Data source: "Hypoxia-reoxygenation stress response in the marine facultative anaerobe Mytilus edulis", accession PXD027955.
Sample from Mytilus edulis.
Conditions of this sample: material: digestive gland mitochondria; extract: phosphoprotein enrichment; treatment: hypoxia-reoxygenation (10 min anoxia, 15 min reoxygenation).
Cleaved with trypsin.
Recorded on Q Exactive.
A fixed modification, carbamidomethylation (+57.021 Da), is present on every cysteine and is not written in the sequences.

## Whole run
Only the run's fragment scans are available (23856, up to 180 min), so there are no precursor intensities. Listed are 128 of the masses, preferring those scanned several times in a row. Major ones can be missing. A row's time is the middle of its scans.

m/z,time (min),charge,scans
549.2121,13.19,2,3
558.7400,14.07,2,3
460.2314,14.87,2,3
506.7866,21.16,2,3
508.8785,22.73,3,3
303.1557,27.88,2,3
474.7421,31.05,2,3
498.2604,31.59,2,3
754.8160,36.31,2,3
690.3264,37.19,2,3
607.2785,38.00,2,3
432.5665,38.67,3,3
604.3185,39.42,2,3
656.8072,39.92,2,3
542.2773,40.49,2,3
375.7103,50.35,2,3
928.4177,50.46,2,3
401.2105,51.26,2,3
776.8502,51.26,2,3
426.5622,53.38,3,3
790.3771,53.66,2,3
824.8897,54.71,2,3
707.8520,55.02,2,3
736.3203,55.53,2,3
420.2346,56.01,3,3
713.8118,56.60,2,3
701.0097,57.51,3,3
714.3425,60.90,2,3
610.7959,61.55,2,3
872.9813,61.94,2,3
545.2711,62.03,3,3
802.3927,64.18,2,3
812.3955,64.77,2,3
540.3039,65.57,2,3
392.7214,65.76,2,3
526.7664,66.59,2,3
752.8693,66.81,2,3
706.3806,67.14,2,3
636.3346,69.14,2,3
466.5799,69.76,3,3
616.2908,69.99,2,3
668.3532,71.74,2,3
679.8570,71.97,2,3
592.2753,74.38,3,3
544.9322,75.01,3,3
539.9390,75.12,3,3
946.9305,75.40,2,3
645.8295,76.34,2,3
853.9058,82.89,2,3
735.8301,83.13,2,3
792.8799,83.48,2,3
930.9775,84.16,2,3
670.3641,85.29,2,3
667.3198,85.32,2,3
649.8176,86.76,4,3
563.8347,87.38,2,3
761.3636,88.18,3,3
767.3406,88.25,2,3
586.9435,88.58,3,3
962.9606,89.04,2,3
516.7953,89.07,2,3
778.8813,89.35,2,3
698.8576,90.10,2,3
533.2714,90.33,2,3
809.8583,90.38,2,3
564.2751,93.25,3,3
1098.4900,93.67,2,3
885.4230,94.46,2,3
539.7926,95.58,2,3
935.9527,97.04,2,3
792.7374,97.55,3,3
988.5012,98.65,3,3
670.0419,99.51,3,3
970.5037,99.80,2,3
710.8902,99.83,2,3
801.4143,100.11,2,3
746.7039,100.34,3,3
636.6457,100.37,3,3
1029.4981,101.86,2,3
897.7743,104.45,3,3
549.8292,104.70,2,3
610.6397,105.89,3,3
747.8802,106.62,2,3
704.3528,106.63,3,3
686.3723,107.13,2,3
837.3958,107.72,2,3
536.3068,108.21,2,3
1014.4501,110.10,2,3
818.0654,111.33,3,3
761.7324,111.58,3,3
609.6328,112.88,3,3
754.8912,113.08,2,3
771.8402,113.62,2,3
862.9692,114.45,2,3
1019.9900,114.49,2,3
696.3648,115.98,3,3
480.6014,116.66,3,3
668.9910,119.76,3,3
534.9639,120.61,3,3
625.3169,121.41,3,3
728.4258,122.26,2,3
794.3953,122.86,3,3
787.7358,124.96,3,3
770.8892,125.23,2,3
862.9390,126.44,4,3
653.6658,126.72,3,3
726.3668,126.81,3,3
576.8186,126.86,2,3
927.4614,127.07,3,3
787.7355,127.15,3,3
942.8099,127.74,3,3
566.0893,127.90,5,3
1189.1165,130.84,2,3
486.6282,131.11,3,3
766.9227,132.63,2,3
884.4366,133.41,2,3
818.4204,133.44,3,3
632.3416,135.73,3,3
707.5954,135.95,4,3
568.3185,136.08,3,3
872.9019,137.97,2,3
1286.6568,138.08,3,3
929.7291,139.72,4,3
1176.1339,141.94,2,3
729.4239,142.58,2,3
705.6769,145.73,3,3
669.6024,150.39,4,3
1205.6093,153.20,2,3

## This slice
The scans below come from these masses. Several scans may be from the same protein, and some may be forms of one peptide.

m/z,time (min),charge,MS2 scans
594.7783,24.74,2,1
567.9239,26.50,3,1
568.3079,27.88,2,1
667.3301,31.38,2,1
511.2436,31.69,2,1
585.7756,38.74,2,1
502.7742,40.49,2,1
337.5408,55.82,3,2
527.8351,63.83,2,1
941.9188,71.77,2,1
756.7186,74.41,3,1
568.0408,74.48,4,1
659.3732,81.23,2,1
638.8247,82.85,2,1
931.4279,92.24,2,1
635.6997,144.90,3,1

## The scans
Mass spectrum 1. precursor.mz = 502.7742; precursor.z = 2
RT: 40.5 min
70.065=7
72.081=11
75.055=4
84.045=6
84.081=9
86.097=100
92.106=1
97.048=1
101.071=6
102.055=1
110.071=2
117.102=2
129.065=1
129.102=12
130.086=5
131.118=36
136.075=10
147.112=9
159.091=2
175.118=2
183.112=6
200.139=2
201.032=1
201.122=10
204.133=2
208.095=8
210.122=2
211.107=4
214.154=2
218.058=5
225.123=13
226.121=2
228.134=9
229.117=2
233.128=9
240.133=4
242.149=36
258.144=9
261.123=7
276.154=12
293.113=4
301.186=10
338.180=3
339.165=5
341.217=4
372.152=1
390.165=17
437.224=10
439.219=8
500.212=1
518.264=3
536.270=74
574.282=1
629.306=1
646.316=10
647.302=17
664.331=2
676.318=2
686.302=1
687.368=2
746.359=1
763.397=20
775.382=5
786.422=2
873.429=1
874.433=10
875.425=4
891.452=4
Putative IDs:
1) LQVQPYEK [very strong]
Protein: Calcium uniporter protein (MEDL_48764, A0A8S3TRA9)
Fragment matches:
immonium L/I 86.10
y4 536.27
b2 242.15
y6 763.40
int PYE 390.17
y5-NH3 647.30
b2-NH3 225.12
y2 276.15
y1-H2O 129.10
immonium V 72.08
y7-H2O 2+ 437.22
y7-NH3 874.43
y5-H2O 646.32
immonium Y 136.08
immonium K-NH3 84.08
y1 147.11
int QV 228.13
y2-H2O 258.14
int PY-CO 233.13
y3 439.22
int PY 261.12
immonium P 70.07
immonium Q 101.07
immonium E-H2O 84.05
y1-NH3 130.09
b3 341.22
int YE 293.11
y7 891.45
y4-H2O 518.26
int QV-CO 200.14
y5 664.33
a2 214.15
immonium E 102.06
int PYE-H2O 372.15

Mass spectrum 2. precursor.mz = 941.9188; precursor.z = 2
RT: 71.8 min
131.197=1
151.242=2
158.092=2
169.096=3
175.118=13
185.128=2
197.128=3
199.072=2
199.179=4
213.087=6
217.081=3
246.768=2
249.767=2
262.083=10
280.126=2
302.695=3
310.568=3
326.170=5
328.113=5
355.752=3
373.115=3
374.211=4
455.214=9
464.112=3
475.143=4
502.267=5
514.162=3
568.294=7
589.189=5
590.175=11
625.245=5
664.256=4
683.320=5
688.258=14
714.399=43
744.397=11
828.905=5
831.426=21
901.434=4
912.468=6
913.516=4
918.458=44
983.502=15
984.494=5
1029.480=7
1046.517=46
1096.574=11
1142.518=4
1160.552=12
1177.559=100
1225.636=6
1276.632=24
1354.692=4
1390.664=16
Putative IDs:
1) ESEM(+15.99)NVMQSSLEQAQR [very strong]
Protein: RDX (MEDL_36806, A0A8S3T3C9)
Fragment matches:
y10 1177.56
y9 1046.52
y8 918.46
y11 1276.63
y7 831.43
y12 1390.66
b6-H2O 688.26
y1 175.12
y6 744.40
b5-NH3 590.18
int M(+15.99)N 262.08
y9-NH3 1029.48
b5-H2O 589.19
b3-H2O 328.11
y4 502.27
y3 374.21
b4-H2O 475.14
y8-NH3 901.43
b2 217.08
y1-NH3 158.09
b2-H2O 199.07

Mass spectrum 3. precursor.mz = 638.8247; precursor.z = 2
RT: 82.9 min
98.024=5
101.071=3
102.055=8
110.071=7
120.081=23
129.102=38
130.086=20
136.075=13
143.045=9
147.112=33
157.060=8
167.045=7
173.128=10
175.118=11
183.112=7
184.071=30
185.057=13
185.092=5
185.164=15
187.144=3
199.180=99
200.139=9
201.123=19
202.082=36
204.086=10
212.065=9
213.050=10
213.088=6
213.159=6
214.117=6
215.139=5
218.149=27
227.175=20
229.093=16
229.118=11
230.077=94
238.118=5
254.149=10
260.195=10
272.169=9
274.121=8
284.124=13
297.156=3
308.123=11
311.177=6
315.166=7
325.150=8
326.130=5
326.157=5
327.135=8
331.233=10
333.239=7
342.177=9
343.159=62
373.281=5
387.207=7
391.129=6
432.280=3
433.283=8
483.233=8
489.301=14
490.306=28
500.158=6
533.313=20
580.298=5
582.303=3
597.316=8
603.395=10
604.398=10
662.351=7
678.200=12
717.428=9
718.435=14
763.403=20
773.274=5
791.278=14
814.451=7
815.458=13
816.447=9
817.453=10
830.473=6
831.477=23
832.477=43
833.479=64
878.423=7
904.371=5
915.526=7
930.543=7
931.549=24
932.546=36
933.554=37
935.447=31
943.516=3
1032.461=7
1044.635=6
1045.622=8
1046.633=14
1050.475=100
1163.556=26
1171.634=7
Putative IDs:
1) ILDGDTECLIK [very strong]
Protein: TGFBI (MEDL_67312, A0A8S3VGV7) (or a close relative)
Fragment matches:
y9 1050.48
a2 199.18
y1-H2O 129.10
y1 147.11
y8 935.45
y10 1163.56
y1-NH3 130.09
y4 533.31
b2 227.18
y6 763.40
y2 260.20
immonium E 102.06
y5 662.35
y7 878.42
int CLI 387.21
y9-H2O 1032.46
int TEC 391.13
b8 904.37
y3 373.28

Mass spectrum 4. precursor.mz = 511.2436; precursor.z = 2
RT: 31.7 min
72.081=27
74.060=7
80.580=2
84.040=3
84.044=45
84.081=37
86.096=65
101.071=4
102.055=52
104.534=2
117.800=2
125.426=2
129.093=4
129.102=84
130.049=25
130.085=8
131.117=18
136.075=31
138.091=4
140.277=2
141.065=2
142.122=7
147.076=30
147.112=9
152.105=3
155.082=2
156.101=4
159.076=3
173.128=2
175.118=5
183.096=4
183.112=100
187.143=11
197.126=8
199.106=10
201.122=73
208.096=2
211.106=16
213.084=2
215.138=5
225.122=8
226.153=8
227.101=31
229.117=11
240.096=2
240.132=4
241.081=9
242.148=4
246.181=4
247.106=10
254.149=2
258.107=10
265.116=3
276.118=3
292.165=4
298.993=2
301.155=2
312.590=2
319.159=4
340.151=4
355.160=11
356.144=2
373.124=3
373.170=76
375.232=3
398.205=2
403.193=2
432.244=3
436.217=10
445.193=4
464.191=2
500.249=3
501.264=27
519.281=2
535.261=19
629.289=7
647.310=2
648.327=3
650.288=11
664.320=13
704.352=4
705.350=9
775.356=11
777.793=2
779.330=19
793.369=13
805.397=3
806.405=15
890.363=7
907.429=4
Putative IDs:
1) EVEYKPEQ [very strong]
Protein: Calcium uniporter protein (MEDL_48764, A0A8S3TRA9)
Fragment matches:
y3 373.17
a2 201.12
a1 102.06
immonium E-H2O 84.04
immonium K-NH3 84.08
immonium Y 136.08
y1 147.08
y4 501.26
immonium V 72.08
y1-NH3 130.05
b2-H2O 211.11
y6 793.37
y6-H2O 775.36
b2 229.12
y3-H2O 355.16
y2-H2O 258.11
b3-H2O 340.15
immonium Q 101.07
y2 276.12
y3-NH3 356.14
Looks chimeric with: LTTGGASIGDK [z=2] - y1 147.11, b2 215.14, y3 319.16, y4 432.24, y8 704.35, y9 805.40

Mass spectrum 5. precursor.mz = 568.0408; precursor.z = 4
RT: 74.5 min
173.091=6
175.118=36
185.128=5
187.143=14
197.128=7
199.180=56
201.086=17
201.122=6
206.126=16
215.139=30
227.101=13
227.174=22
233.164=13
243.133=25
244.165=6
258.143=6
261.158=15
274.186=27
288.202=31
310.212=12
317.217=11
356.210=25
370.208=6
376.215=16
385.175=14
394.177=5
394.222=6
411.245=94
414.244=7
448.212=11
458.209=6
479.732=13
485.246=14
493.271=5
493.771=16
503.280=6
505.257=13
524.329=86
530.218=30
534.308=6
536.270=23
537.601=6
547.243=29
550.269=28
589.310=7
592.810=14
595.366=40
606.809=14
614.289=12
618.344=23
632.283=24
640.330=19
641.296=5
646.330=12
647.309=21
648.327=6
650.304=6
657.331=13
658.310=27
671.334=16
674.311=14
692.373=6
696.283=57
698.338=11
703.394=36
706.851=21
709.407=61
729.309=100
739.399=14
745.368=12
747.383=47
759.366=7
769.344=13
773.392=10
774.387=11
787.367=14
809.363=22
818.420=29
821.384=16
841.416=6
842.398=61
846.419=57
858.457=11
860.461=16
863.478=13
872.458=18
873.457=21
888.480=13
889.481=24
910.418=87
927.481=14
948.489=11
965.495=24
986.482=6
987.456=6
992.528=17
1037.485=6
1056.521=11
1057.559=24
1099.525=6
Putative IDs:
1) DREEKEQALIEAM(+15.99)NAIHVR with an M+1 precursor [very strong]
Protein: RDX (MEDL_36806, A0A8S3T3C9)
Fragment matches:
y3 411.25
y4 524.33
y6 709.41
y5 595.37
y1 175.12
b4 530.22
b9 2+ 550.27
b5 658.31
y2 274.19
b12 2+ 706.85
y9-CH4SO 992.53
b11 2+ 671.33
y3 2+ 206.13
b6-H2O 2+ 385.18
y8 927.48
b10 2+ 606.81
y8-CH4SO 863.48
b6-H2O 769.34
y9 1056.52
b12-NH3 2+ 698.34
b9 1099.53
y3-NH3 394.22
y6-NH3 692.37
b7 2+ 458.21
b6 2+ 394.18

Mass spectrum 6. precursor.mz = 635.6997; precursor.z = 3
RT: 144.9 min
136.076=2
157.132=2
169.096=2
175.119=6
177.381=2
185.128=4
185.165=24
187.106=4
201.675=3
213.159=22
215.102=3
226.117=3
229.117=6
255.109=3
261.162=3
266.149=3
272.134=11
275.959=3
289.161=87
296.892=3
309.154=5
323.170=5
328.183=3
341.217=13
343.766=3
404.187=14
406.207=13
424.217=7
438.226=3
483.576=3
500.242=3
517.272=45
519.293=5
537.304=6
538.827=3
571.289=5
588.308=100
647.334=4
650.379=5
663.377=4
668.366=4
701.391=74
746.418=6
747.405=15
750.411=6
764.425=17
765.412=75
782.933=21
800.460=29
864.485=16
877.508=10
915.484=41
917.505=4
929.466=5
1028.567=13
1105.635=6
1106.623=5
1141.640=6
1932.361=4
Putative IDs:
1) VLQPPAGTLLDVLALDNR [very strong]
Protein: TGFBI (MEDL_67312, A0A8S3VGV7)
Fragment matches:
y5 588.31
y2 289.16
y6 701.39
y4 517.27
y8 915.48
y7 800.46
a2 185.17
b2 213.16
y15 2+ 782.93
b8 764.43
b8-NH3 747.41
y3 404.19
b3 341.22
y9 1028.57
y2-NH3 272.13
b9 877.51
int PPAGT 424.22
y1 175.12
int LD 229.12
int PPAGTL 537.30
b8-H2O 746.42
y10 1141.64
b11 1105.64
y5-NH3 571.29
int QPP 323.17
int DV-CO 187.11
b7 663.38
int LA 185.13
int LDV 328.18
y4-NH3 500.24
int PPA 266.15
int DV 215.10
int QP 226.12
int PA 169.10
int LA-CO 157.13

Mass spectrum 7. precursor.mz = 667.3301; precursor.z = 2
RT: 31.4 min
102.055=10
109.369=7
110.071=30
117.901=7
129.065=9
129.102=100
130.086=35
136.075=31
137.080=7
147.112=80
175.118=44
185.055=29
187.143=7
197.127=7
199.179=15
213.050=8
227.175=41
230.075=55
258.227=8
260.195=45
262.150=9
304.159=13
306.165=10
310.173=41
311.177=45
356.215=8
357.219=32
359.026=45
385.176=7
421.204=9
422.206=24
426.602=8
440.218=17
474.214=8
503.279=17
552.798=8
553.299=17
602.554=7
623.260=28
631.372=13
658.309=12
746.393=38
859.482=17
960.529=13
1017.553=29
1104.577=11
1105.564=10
Putative IDs:
1) DNSGTIDKNELK [very strong]
Protein: PDCD6 (MEDL_6868, A0A8S3Q8U1)
Fragment matches:
y1-H2O 129.10
y1 147.11
b2 230.08
y2 260.20
y6 746.39
y1-NH3 130.09
y9 1017.55
y7 859.48
y4 503.28
y8 960.53
y5 631.37
y10 1104.58
immonium E 102.06
b2-NH3 213.05
y10 2+ 552.80

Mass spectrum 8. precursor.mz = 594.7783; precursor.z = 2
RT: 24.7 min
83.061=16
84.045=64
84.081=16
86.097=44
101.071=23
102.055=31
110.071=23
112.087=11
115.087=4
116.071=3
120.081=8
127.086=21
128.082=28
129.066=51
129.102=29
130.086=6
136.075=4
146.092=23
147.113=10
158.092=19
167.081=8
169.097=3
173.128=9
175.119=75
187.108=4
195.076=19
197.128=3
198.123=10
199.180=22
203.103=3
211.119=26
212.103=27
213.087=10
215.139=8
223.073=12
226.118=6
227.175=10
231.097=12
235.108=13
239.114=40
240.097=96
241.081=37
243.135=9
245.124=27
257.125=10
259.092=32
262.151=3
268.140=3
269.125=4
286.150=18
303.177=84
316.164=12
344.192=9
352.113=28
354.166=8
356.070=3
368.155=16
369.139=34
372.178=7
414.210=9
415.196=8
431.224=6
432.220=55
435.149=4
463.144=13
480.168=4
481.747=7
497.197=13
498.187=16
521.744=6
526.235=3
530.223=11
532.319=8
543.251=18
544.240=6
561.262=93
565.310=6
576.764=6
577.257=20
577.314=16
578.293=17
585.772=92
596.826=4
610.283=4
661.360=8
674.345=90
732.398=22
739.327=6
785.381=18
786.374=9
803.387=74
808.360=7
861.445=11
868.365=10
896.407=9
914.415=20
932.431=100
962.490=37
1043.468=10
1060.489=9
Putative IDs:
1) QQEELEEQR [very strong]
Protein: RDX (MEDL_36806, A0A8S3T3C9)
Fragment matches:
y7 932.43
b2-NH3 240.10
y4 561.26
precursor-H2O 2+ 585.77
y5 674.35
y2 303.18
y1 175.12
y6 803.39
immonium E-H2O 84.05
y3 432.22
immonium L/I 86.10
b2-H2O 239.11
int EE-H2O 241.08
b3-NH3 369.14
int EE 259.09
immonium E 102.06
a1 101.07
y7-H2O 914.42
y1-NH3 158.09
y6-H2O 785.38
y4-H2O 543.25
y2-NH3 286.15
b3-H2O 368.16
b4-NH3 498.19
b4-H2O 497.20
int EE-CO 231.10
immonium R-NH3 112.09
b7-H2O 868.37
y8-NH3 1043.47
b2 257.13
y3-H2O 414.21
int EL 243.14
y8 1060.49
int EL-CO 215.14
y3-NH3 415.20
int EEL-H2O 354.17
int EEL 372.18
y4-NH3 544.24
b6-H2O 739.33
y8-H2O 2+ 521.74
b5-H2O 610.28

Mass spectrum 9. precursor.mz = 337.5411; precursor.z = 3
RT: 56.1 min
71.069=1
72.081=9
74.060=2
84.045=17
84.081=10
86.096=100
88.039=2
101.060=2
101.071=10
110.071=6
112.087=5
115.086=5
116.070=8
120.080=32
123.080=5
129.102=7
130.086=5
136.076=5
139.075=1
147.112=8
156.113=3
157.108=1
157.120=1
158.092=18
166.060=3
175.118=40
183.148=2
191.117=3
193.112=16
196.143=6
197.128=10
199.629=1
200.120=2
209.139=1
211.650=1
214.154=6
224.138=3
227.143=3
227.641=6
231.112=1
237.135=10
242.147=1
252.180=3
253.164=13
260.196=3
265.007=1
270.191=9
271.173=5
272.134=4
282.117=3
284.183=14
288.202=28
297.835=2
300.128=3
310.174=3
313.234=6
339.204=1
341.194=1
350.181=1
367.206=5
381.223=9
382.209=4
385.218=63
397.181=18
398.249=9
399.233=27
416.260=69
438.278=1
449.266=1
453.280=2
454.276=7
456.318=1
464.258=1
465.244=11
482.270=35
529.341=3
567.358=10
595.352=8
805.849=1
Putative IDs:
1) LRDPLQLR [very strong]
Protein: Calcium uniporter protein (MEDL_48764, A0A8S3TRA9)
Fragment matches:
immonium L/I 86.10
y3 416.26
b3 385.22
y1 175.12
b4 482.27
y2 288.20
y3-NH3 399.23
y1-NH3 158.09
immonium Q-NH3 84.05
b3 2+ 193.11
b2-NH3 253.16
b4-NH3 465.24
a5 567.36
immonium Q 101.07
y3-H2O 398.25
b2 270.19
b5 595.35
a4 454.28
int LQ-CO 214.15
immonium R-NH3 112.09
b3-H2O 367.21
y2-NH3 271.17
int RD 272.13
y4 529.34
b2-H2O 252.18
y3-NH3 2+ 200.12
immonium D 88.04
y7 2+ 449.27
int PLQ 339.20
y1-H2O 157.11
b4-H2O 464.26
int LQ 242.15

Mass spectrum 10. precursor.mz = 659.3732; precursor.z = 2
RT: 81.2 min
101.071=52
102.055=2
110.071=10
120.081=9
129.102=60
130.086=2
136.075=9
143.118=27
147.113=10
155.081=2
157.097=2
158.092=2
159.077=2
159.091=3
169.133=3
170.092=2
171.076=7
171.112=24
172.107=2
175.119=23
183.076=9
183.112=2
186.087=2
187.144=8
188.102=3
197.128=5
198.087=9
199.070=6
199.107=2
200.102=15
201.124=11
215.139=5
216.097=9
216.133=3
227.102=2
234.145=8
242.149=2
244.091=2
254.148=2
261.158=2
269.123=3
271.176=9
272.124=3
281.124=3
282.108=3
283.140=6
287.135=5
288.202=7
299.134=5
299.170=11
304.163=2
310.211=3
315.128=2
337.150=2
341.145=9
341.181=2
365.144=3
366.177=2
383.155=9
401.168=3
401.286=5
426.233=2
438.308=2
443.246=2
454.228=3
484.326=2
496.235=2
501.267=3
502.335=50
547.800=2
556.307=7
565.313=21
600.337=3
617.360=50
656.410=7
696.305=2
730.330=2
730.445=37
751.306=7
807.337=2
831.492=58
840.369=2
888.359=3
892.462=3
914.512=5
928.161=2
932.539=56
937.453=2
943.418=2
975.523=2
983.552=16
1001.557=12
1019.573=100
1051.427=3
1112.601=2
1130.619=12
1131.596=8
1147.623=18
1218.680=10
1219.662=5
Putative IDs:
1) VAQSTTIDTLLR [very strong]
Protein: Calcium uniporter protein (MEDL_48764, A0A8S3TRA9)
Fragment matches:
y9 1019.57
y7 831.49
y8 932.54
immonium Q 101.07
y5 617.36
y4 502.34
y6 730.45
a2 143.12
b2 171.11
y1 175.12
y10-H2O 2+ 565.31
y10 1147.62
int AQ 200.10
y9-H2O 1001.56
b3 299.17
int QS 216.10
a3 271.18
int QS-H2O 198.09
int TI-CO 187.14
y2 288.20
int TI 215.14
y3 401.29
int AQS 287.14
int TI-H2O 197.13
int QS-CO 188.10
int AQS-H2O 269.12
y5-NH3 600.34
y1-NH3 158.09
int AQ-CO 172.11
y4-H2O 484.33
int IDTL 443.25

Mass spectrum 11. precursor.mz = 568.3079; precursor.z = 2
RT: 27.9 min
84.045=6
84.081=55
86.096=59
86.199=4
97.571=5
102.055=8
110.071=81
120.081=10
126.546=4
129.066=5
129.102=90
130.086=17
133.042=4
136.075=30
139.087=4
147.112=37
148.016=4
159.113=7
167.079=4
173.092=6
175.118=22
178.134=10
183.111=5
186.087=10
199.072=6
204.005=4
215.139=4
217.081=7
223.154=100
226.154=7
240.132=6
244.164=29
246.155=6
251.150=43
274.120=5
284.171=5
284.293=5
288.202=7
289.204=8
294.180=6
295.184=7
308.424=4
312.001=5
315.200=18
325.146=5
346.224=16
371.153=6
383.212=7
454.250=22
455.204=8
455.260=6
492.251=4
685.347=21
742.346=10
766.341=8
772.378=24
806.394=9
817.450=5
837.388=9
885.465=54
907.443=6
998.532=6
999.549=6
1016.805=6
Putative IDs:
1) HIISPTGDAPK [very strong]
Protein: Palmitoyltransferase (MEDL_44754, A0A8S3TQF3)
Fragment matches:
a2 223.15
y1-H2O 129.10
immonium H 110.07
immonium L/I 86.10
immonium K-NH3 84.08
y9 885.47
b2 251.15
y1 147.11
y2 244.16
y8 772.38
y7 685.35
y3 315.20
y1-NH3 130.09
b3-H2O 346.22
y2-H2O 226.15
int PTGD 371.15

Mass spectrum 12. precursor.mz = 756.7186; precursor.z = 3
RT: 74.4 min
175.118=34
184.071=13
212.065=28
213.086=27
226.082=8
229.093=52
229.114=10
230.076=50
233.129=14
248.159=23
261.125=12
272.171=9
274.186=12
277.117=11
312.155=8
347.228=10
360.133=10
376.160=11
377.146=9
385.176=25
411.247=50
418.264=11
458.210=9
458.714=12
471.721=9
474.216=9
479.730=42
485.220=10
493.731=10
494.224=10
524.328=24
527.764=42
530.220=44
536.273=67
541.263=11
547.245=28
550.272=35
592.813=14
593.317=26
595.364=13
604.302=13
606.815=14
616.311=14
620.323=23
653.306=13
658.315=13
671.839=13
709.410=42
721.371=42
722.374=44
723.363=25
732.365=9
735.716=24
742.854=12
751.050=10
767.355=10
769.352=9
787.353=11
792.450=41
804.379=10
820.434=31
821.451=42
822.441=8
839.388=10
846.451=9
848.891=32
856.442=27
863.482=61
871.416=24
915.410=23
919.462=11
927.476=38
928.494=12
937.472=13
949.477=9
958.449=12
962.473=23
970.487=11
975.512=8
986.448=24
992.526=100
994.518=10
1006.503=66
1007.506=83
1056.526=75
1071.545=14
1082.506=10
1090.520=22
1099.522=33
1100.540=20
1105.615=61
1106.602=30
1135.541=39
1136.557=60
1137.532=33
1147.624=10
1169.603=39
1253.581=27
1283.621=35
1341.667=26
Putative IDs:
1) DREEKEQALIEAM(+15.99)NAIHVR [very strong]
Protein: RDX (MEDL_36806, A0A8S3T3C9)
Fragment matches:
y9-CH4SO 992.53
y9 1056.53
y8-CH4SO 863.48
y3 411.25
b4 530.22
y6 709.41
y10 1169.60
y8 927.48
b9 2+ 550.27
y1 175.12
b9 1099.52
y7 856.44
b11 1341.67
b6-H2O 2+ 385.18
b8 986.45
y4 524.33
b7 915.41
b10 2+ 606.82
a9 1071.55
y5 595.36
b5 658.32
a8 958.45
y2 274.19
b6 787.35
b9-H2O 2+ 541.26
precursor-NH3 3+ 751.05
b9-NH3 1082.51
b8 2+ 493.73
b8-NH3 2+ 485.22
b6-H2O 769.35
b7 2+ 458.21

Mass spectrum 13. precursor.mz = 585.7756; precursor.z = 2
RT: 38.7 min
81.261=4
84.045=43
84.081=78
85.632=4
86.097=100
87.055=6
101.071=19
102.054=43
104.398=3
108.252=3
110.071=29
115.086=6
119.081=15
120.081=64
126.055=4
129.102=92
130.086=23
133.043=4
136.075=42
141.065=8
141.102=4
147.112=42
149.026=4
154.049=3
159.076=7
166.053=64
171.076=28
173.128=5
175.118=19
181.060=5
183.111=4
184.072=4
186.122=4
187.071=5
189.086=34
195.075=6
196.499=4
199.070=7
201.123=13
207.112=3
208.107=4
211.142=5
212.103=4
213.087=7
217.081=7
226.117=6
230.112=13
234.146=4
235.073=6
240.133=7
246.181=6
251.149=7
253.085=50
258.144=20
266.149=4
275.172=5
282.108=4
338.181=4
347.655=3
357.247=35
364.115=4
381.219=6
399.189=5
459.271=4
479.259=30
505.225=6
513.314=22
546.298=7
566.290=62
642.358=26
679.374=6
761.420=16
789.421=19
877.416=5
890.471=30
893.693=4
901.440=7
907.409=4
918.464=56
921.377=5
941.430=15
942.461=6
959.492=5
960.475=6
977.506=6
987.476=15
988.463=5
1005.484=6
Putative IDs:
1) KRIDEFESM(+15.99) [very strong]
Protein: RDX (MEDL_36806, A0A8S3T3C9)
Fragment matches:
immonium L/I 86.10
immonium K-NH3 84.08
y1 166.05
immonium F 120.08
b7 918.46
y2 253.09
immonium E 102.05
immonium E-H2O 84.05
y2-CH4SO 189.09
a7 890.47
b5 642.36
b4 513.31
b6 789.42
b8-H2O 987.48
b7-NH3 901.44
y2-H2O 235.07
b8 1005.48
int IDEF 505.23
a8 977.51
b8-NH3 988.46
y3-H2O 364.12

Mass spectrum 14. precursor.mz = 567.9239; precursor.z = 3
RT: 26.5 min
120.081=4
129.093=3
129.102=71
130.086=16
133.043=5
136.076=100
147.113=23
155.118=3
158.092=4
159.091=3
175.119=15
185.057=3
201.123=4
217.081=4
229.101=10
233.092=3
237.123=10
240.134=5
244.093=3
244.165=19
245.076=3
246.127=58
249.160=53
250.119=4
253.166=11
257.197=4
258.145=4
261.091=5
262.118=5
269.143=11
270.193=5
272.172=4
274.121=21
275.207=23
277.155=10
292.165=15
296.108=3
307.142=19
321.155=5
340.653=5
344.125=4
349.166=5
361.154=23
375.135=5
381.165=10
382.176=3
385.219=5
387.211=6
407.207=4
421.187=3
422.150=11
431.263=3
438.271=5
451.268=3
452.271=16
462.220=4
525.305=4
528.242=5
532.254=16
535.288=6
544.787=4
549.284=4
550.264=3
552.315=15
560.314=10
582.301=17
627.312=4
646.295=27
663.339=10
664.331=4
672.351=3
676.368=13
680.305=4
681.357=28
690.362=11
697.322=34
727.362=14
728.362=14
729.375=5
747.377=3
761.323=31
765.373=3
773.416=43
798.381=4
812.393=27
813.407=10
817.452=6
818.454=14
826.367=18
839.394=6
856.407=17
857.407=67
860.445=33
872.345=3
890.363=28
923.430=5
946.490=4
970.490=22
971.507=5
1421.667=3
Putative IDs:
1) LRDM(+15.99)NDEMENYKK [very strong]
Protein: RDX (MEDL_36806, A0A8S3T3C9)
Fragment matches:
immonium Y 136.08
y1-H2O 129.10
b6-CH4SO 697.32
b6 761.32
y5 681.36
b7 890.36
b5 646.30
y6 812.39
y2 275.21
y1 147.11
b7-CH4SO 826.37
b5-CH4SO 582.30
b4 532.25
y1-NH3 130.09
y4 552.32
b2-NH3 253.17
b6 2+ 381.17
y5-H2O 663.34
y4-NH3 535.29
int MEN 375.14
y3 438.27
b3 385.22
b2 270.19
y7-H2O 923.43
y5-NH3 664.33
y2-H2O 257.20
y7-H2O 2+ 462.22
b7-H2O 872.35

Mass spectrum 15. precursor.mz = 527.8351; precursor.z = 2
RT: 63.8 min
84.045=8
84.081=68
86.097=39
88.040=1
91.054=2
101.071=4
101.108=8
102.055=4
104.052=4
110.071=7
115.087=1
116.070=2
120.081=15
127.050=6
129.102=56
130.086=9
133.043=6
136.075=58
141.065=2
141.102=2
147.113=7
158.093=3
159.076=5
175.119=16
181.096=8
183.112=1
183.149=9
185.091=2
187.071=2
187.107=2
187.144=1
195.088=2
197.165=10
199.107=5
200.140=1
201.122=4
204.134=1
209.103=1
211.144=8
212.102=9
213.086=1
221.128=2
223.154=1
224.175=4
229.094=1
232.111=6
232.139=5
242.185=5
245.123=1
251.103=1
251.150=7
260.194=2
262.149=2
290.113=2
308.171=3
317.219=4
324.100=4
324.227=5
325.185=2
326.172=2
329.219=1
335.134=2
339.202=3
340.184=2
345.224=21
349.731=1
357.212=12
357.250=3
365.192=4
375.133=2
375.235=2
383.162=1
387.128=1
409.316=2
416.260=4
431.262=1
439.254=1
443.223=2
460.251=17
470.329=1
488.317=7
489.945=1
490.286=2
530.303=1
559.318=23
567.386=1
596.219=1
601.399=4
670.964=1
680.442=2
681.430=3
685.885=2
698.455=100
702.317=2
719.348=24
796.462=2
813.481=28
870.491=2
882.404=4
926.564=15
Putative IDs:
1) KLDPILLSR [very strong]
Protein: a variant or close relative of TGFBI (MEDL_67312, A0A8S3VGV7)
Fragment matches:
y6 698.46
immonium K-NH3 84.08
immonium L/I 86.10
y7 813.48
y1 175.12
y8 926.56
b3 357.21
a1 101.11
y4 488.32
int PIL 324.23
b2 242.19
y5 601.40
b2-H2O 224.18
b3-H2O 339.20
y6-NH3 681.43
y1-NH3 158.09
b3-NH3 340.18
y3 375.24
int LDP 326.17
y7-NH3 796.46
y2 262.15
y2-NH3 245.12
y6 2+ 349.73
int LDPI 439.25
a3 329.22
immonium D 88.04

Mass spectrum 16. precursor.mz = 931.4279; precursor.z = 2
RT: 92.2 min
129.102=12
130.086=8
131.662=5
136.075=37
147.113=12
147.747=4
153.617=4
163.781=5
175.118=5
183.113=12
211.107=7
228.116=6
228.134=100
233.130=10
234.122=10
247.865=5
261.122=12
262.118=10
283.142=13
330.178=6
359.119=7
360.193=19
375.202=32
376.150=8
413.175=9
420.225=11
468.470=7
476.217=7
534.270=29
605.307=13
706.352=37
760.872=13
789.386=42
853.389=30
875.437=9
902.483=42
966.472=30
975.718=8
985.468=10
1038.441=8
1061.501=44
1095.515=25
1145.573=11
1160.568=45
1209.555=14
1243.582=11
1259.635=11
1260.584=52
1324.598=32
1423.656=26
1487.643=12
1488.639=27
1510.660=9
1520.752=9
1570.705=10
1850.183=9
Putative IDs:
1) INFYDNELM(+15.99)TANCIK [very strong]
Protein: TGFBI (MEDL_67312, A0A8S3VGV7)
Fragment matches:
b2 228.13
y11-CH4SO 1260.58
y7-CH4SO 789.39
y6 706.35
immonium Y 136.08
b3 375.20
y7 853.39
y8 966.47
y4 534.27
y12-CH4SO 1423.66
y9 1095.52
y10 1209.56
y5 605.31
y1 147.11
y1-H2O 129.10
y12 1487.64
y3 420.23
int NF 262.12
int NF-CO 234.12
y1-NH3 130.09
int DNE 359.12
b2-NH3 211.11

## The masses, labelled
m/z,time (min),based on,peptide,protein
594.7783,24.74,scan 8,QQEELEEQR,RDX (A0A8S3T3C9)
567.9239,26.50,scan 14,LRDM(+15.99)NDEMENYKK,RDX (A0A8S3T3C9)
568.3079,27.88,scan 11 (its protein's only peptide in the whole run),HIISPTGDAPK,Palmitoyltransferase (A0A8S3TQF3) (rests on one peptide)
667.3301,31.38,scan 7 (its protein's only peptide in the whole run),DNSGTIDKNELK,PDCD6 (A0A8S3Q8U1) (rests on one peptide)
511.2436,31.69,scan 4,EVEYKPEQ,Calcium uniporter protein (A0A8S3TRA9)
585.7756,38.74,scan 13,KRIDEFESM(+15.99),RDX (A0A8S3T3C9)
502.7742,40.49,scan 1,LQVQPYEK,Calcium uniporter protein (A0A8S3TRA9)
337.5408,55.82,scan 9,LRDPLQLR,Calcium uniporter protein (A0A8S3TRA9)
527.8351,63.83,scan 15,KLDPILLSR,a variant or close relative of TGFBI (A0A8S3VGV7)
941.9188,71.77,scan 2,ESEM(+15.99)NVMQSSLEQAQR,RDX (A0A8S3T3C9)
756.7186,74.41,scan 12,DREEKEQALIEAM(+15.99)NAIHVR,RDX (A0A8S3T3C9)
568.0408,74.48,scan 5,DREEKEQALIEAM(+15.99)NAIHVR with an M+1 precursor,RDX (A0A8S3T3C9)
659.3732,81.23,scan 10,VAQSTTIDTLLR,Calcium uniporter protein (A0A8S3TRA9)
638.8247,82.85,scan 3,ILDGDTECLIK,TGFBI (A0A8S3VGV7) (or a close relative)
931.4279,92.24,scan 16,INFYDNELM(+15.99)TANCIK,TGFBI (A0A8S3VGV7)
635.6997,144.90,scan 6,VLQPPAGTLLDVLALDNR,TGFBI (A0A8S3VGV7)

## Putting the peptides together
- Scans 1, 4, 9 and 10: 4 peptides of Calcium uniporter protein (MEDL_48764, A0A8S3TRA9). These scans cover residues 8-19, 86-93, 208-215 and 220-227 of its 227 residues.
- Scans 2, 5, 8, 12, 13 and 14: 5 peptides of RDX (MEDL_36806, A0A8S3T3C9). These scans cover residues 365-386, 432-466 and 597-605 of its 605 residues.
- Scans 3, 6, 15 and 16: 4 peptides of TGFBI (MEDL_67312, A0A8S3VGV7) or of its close relatives.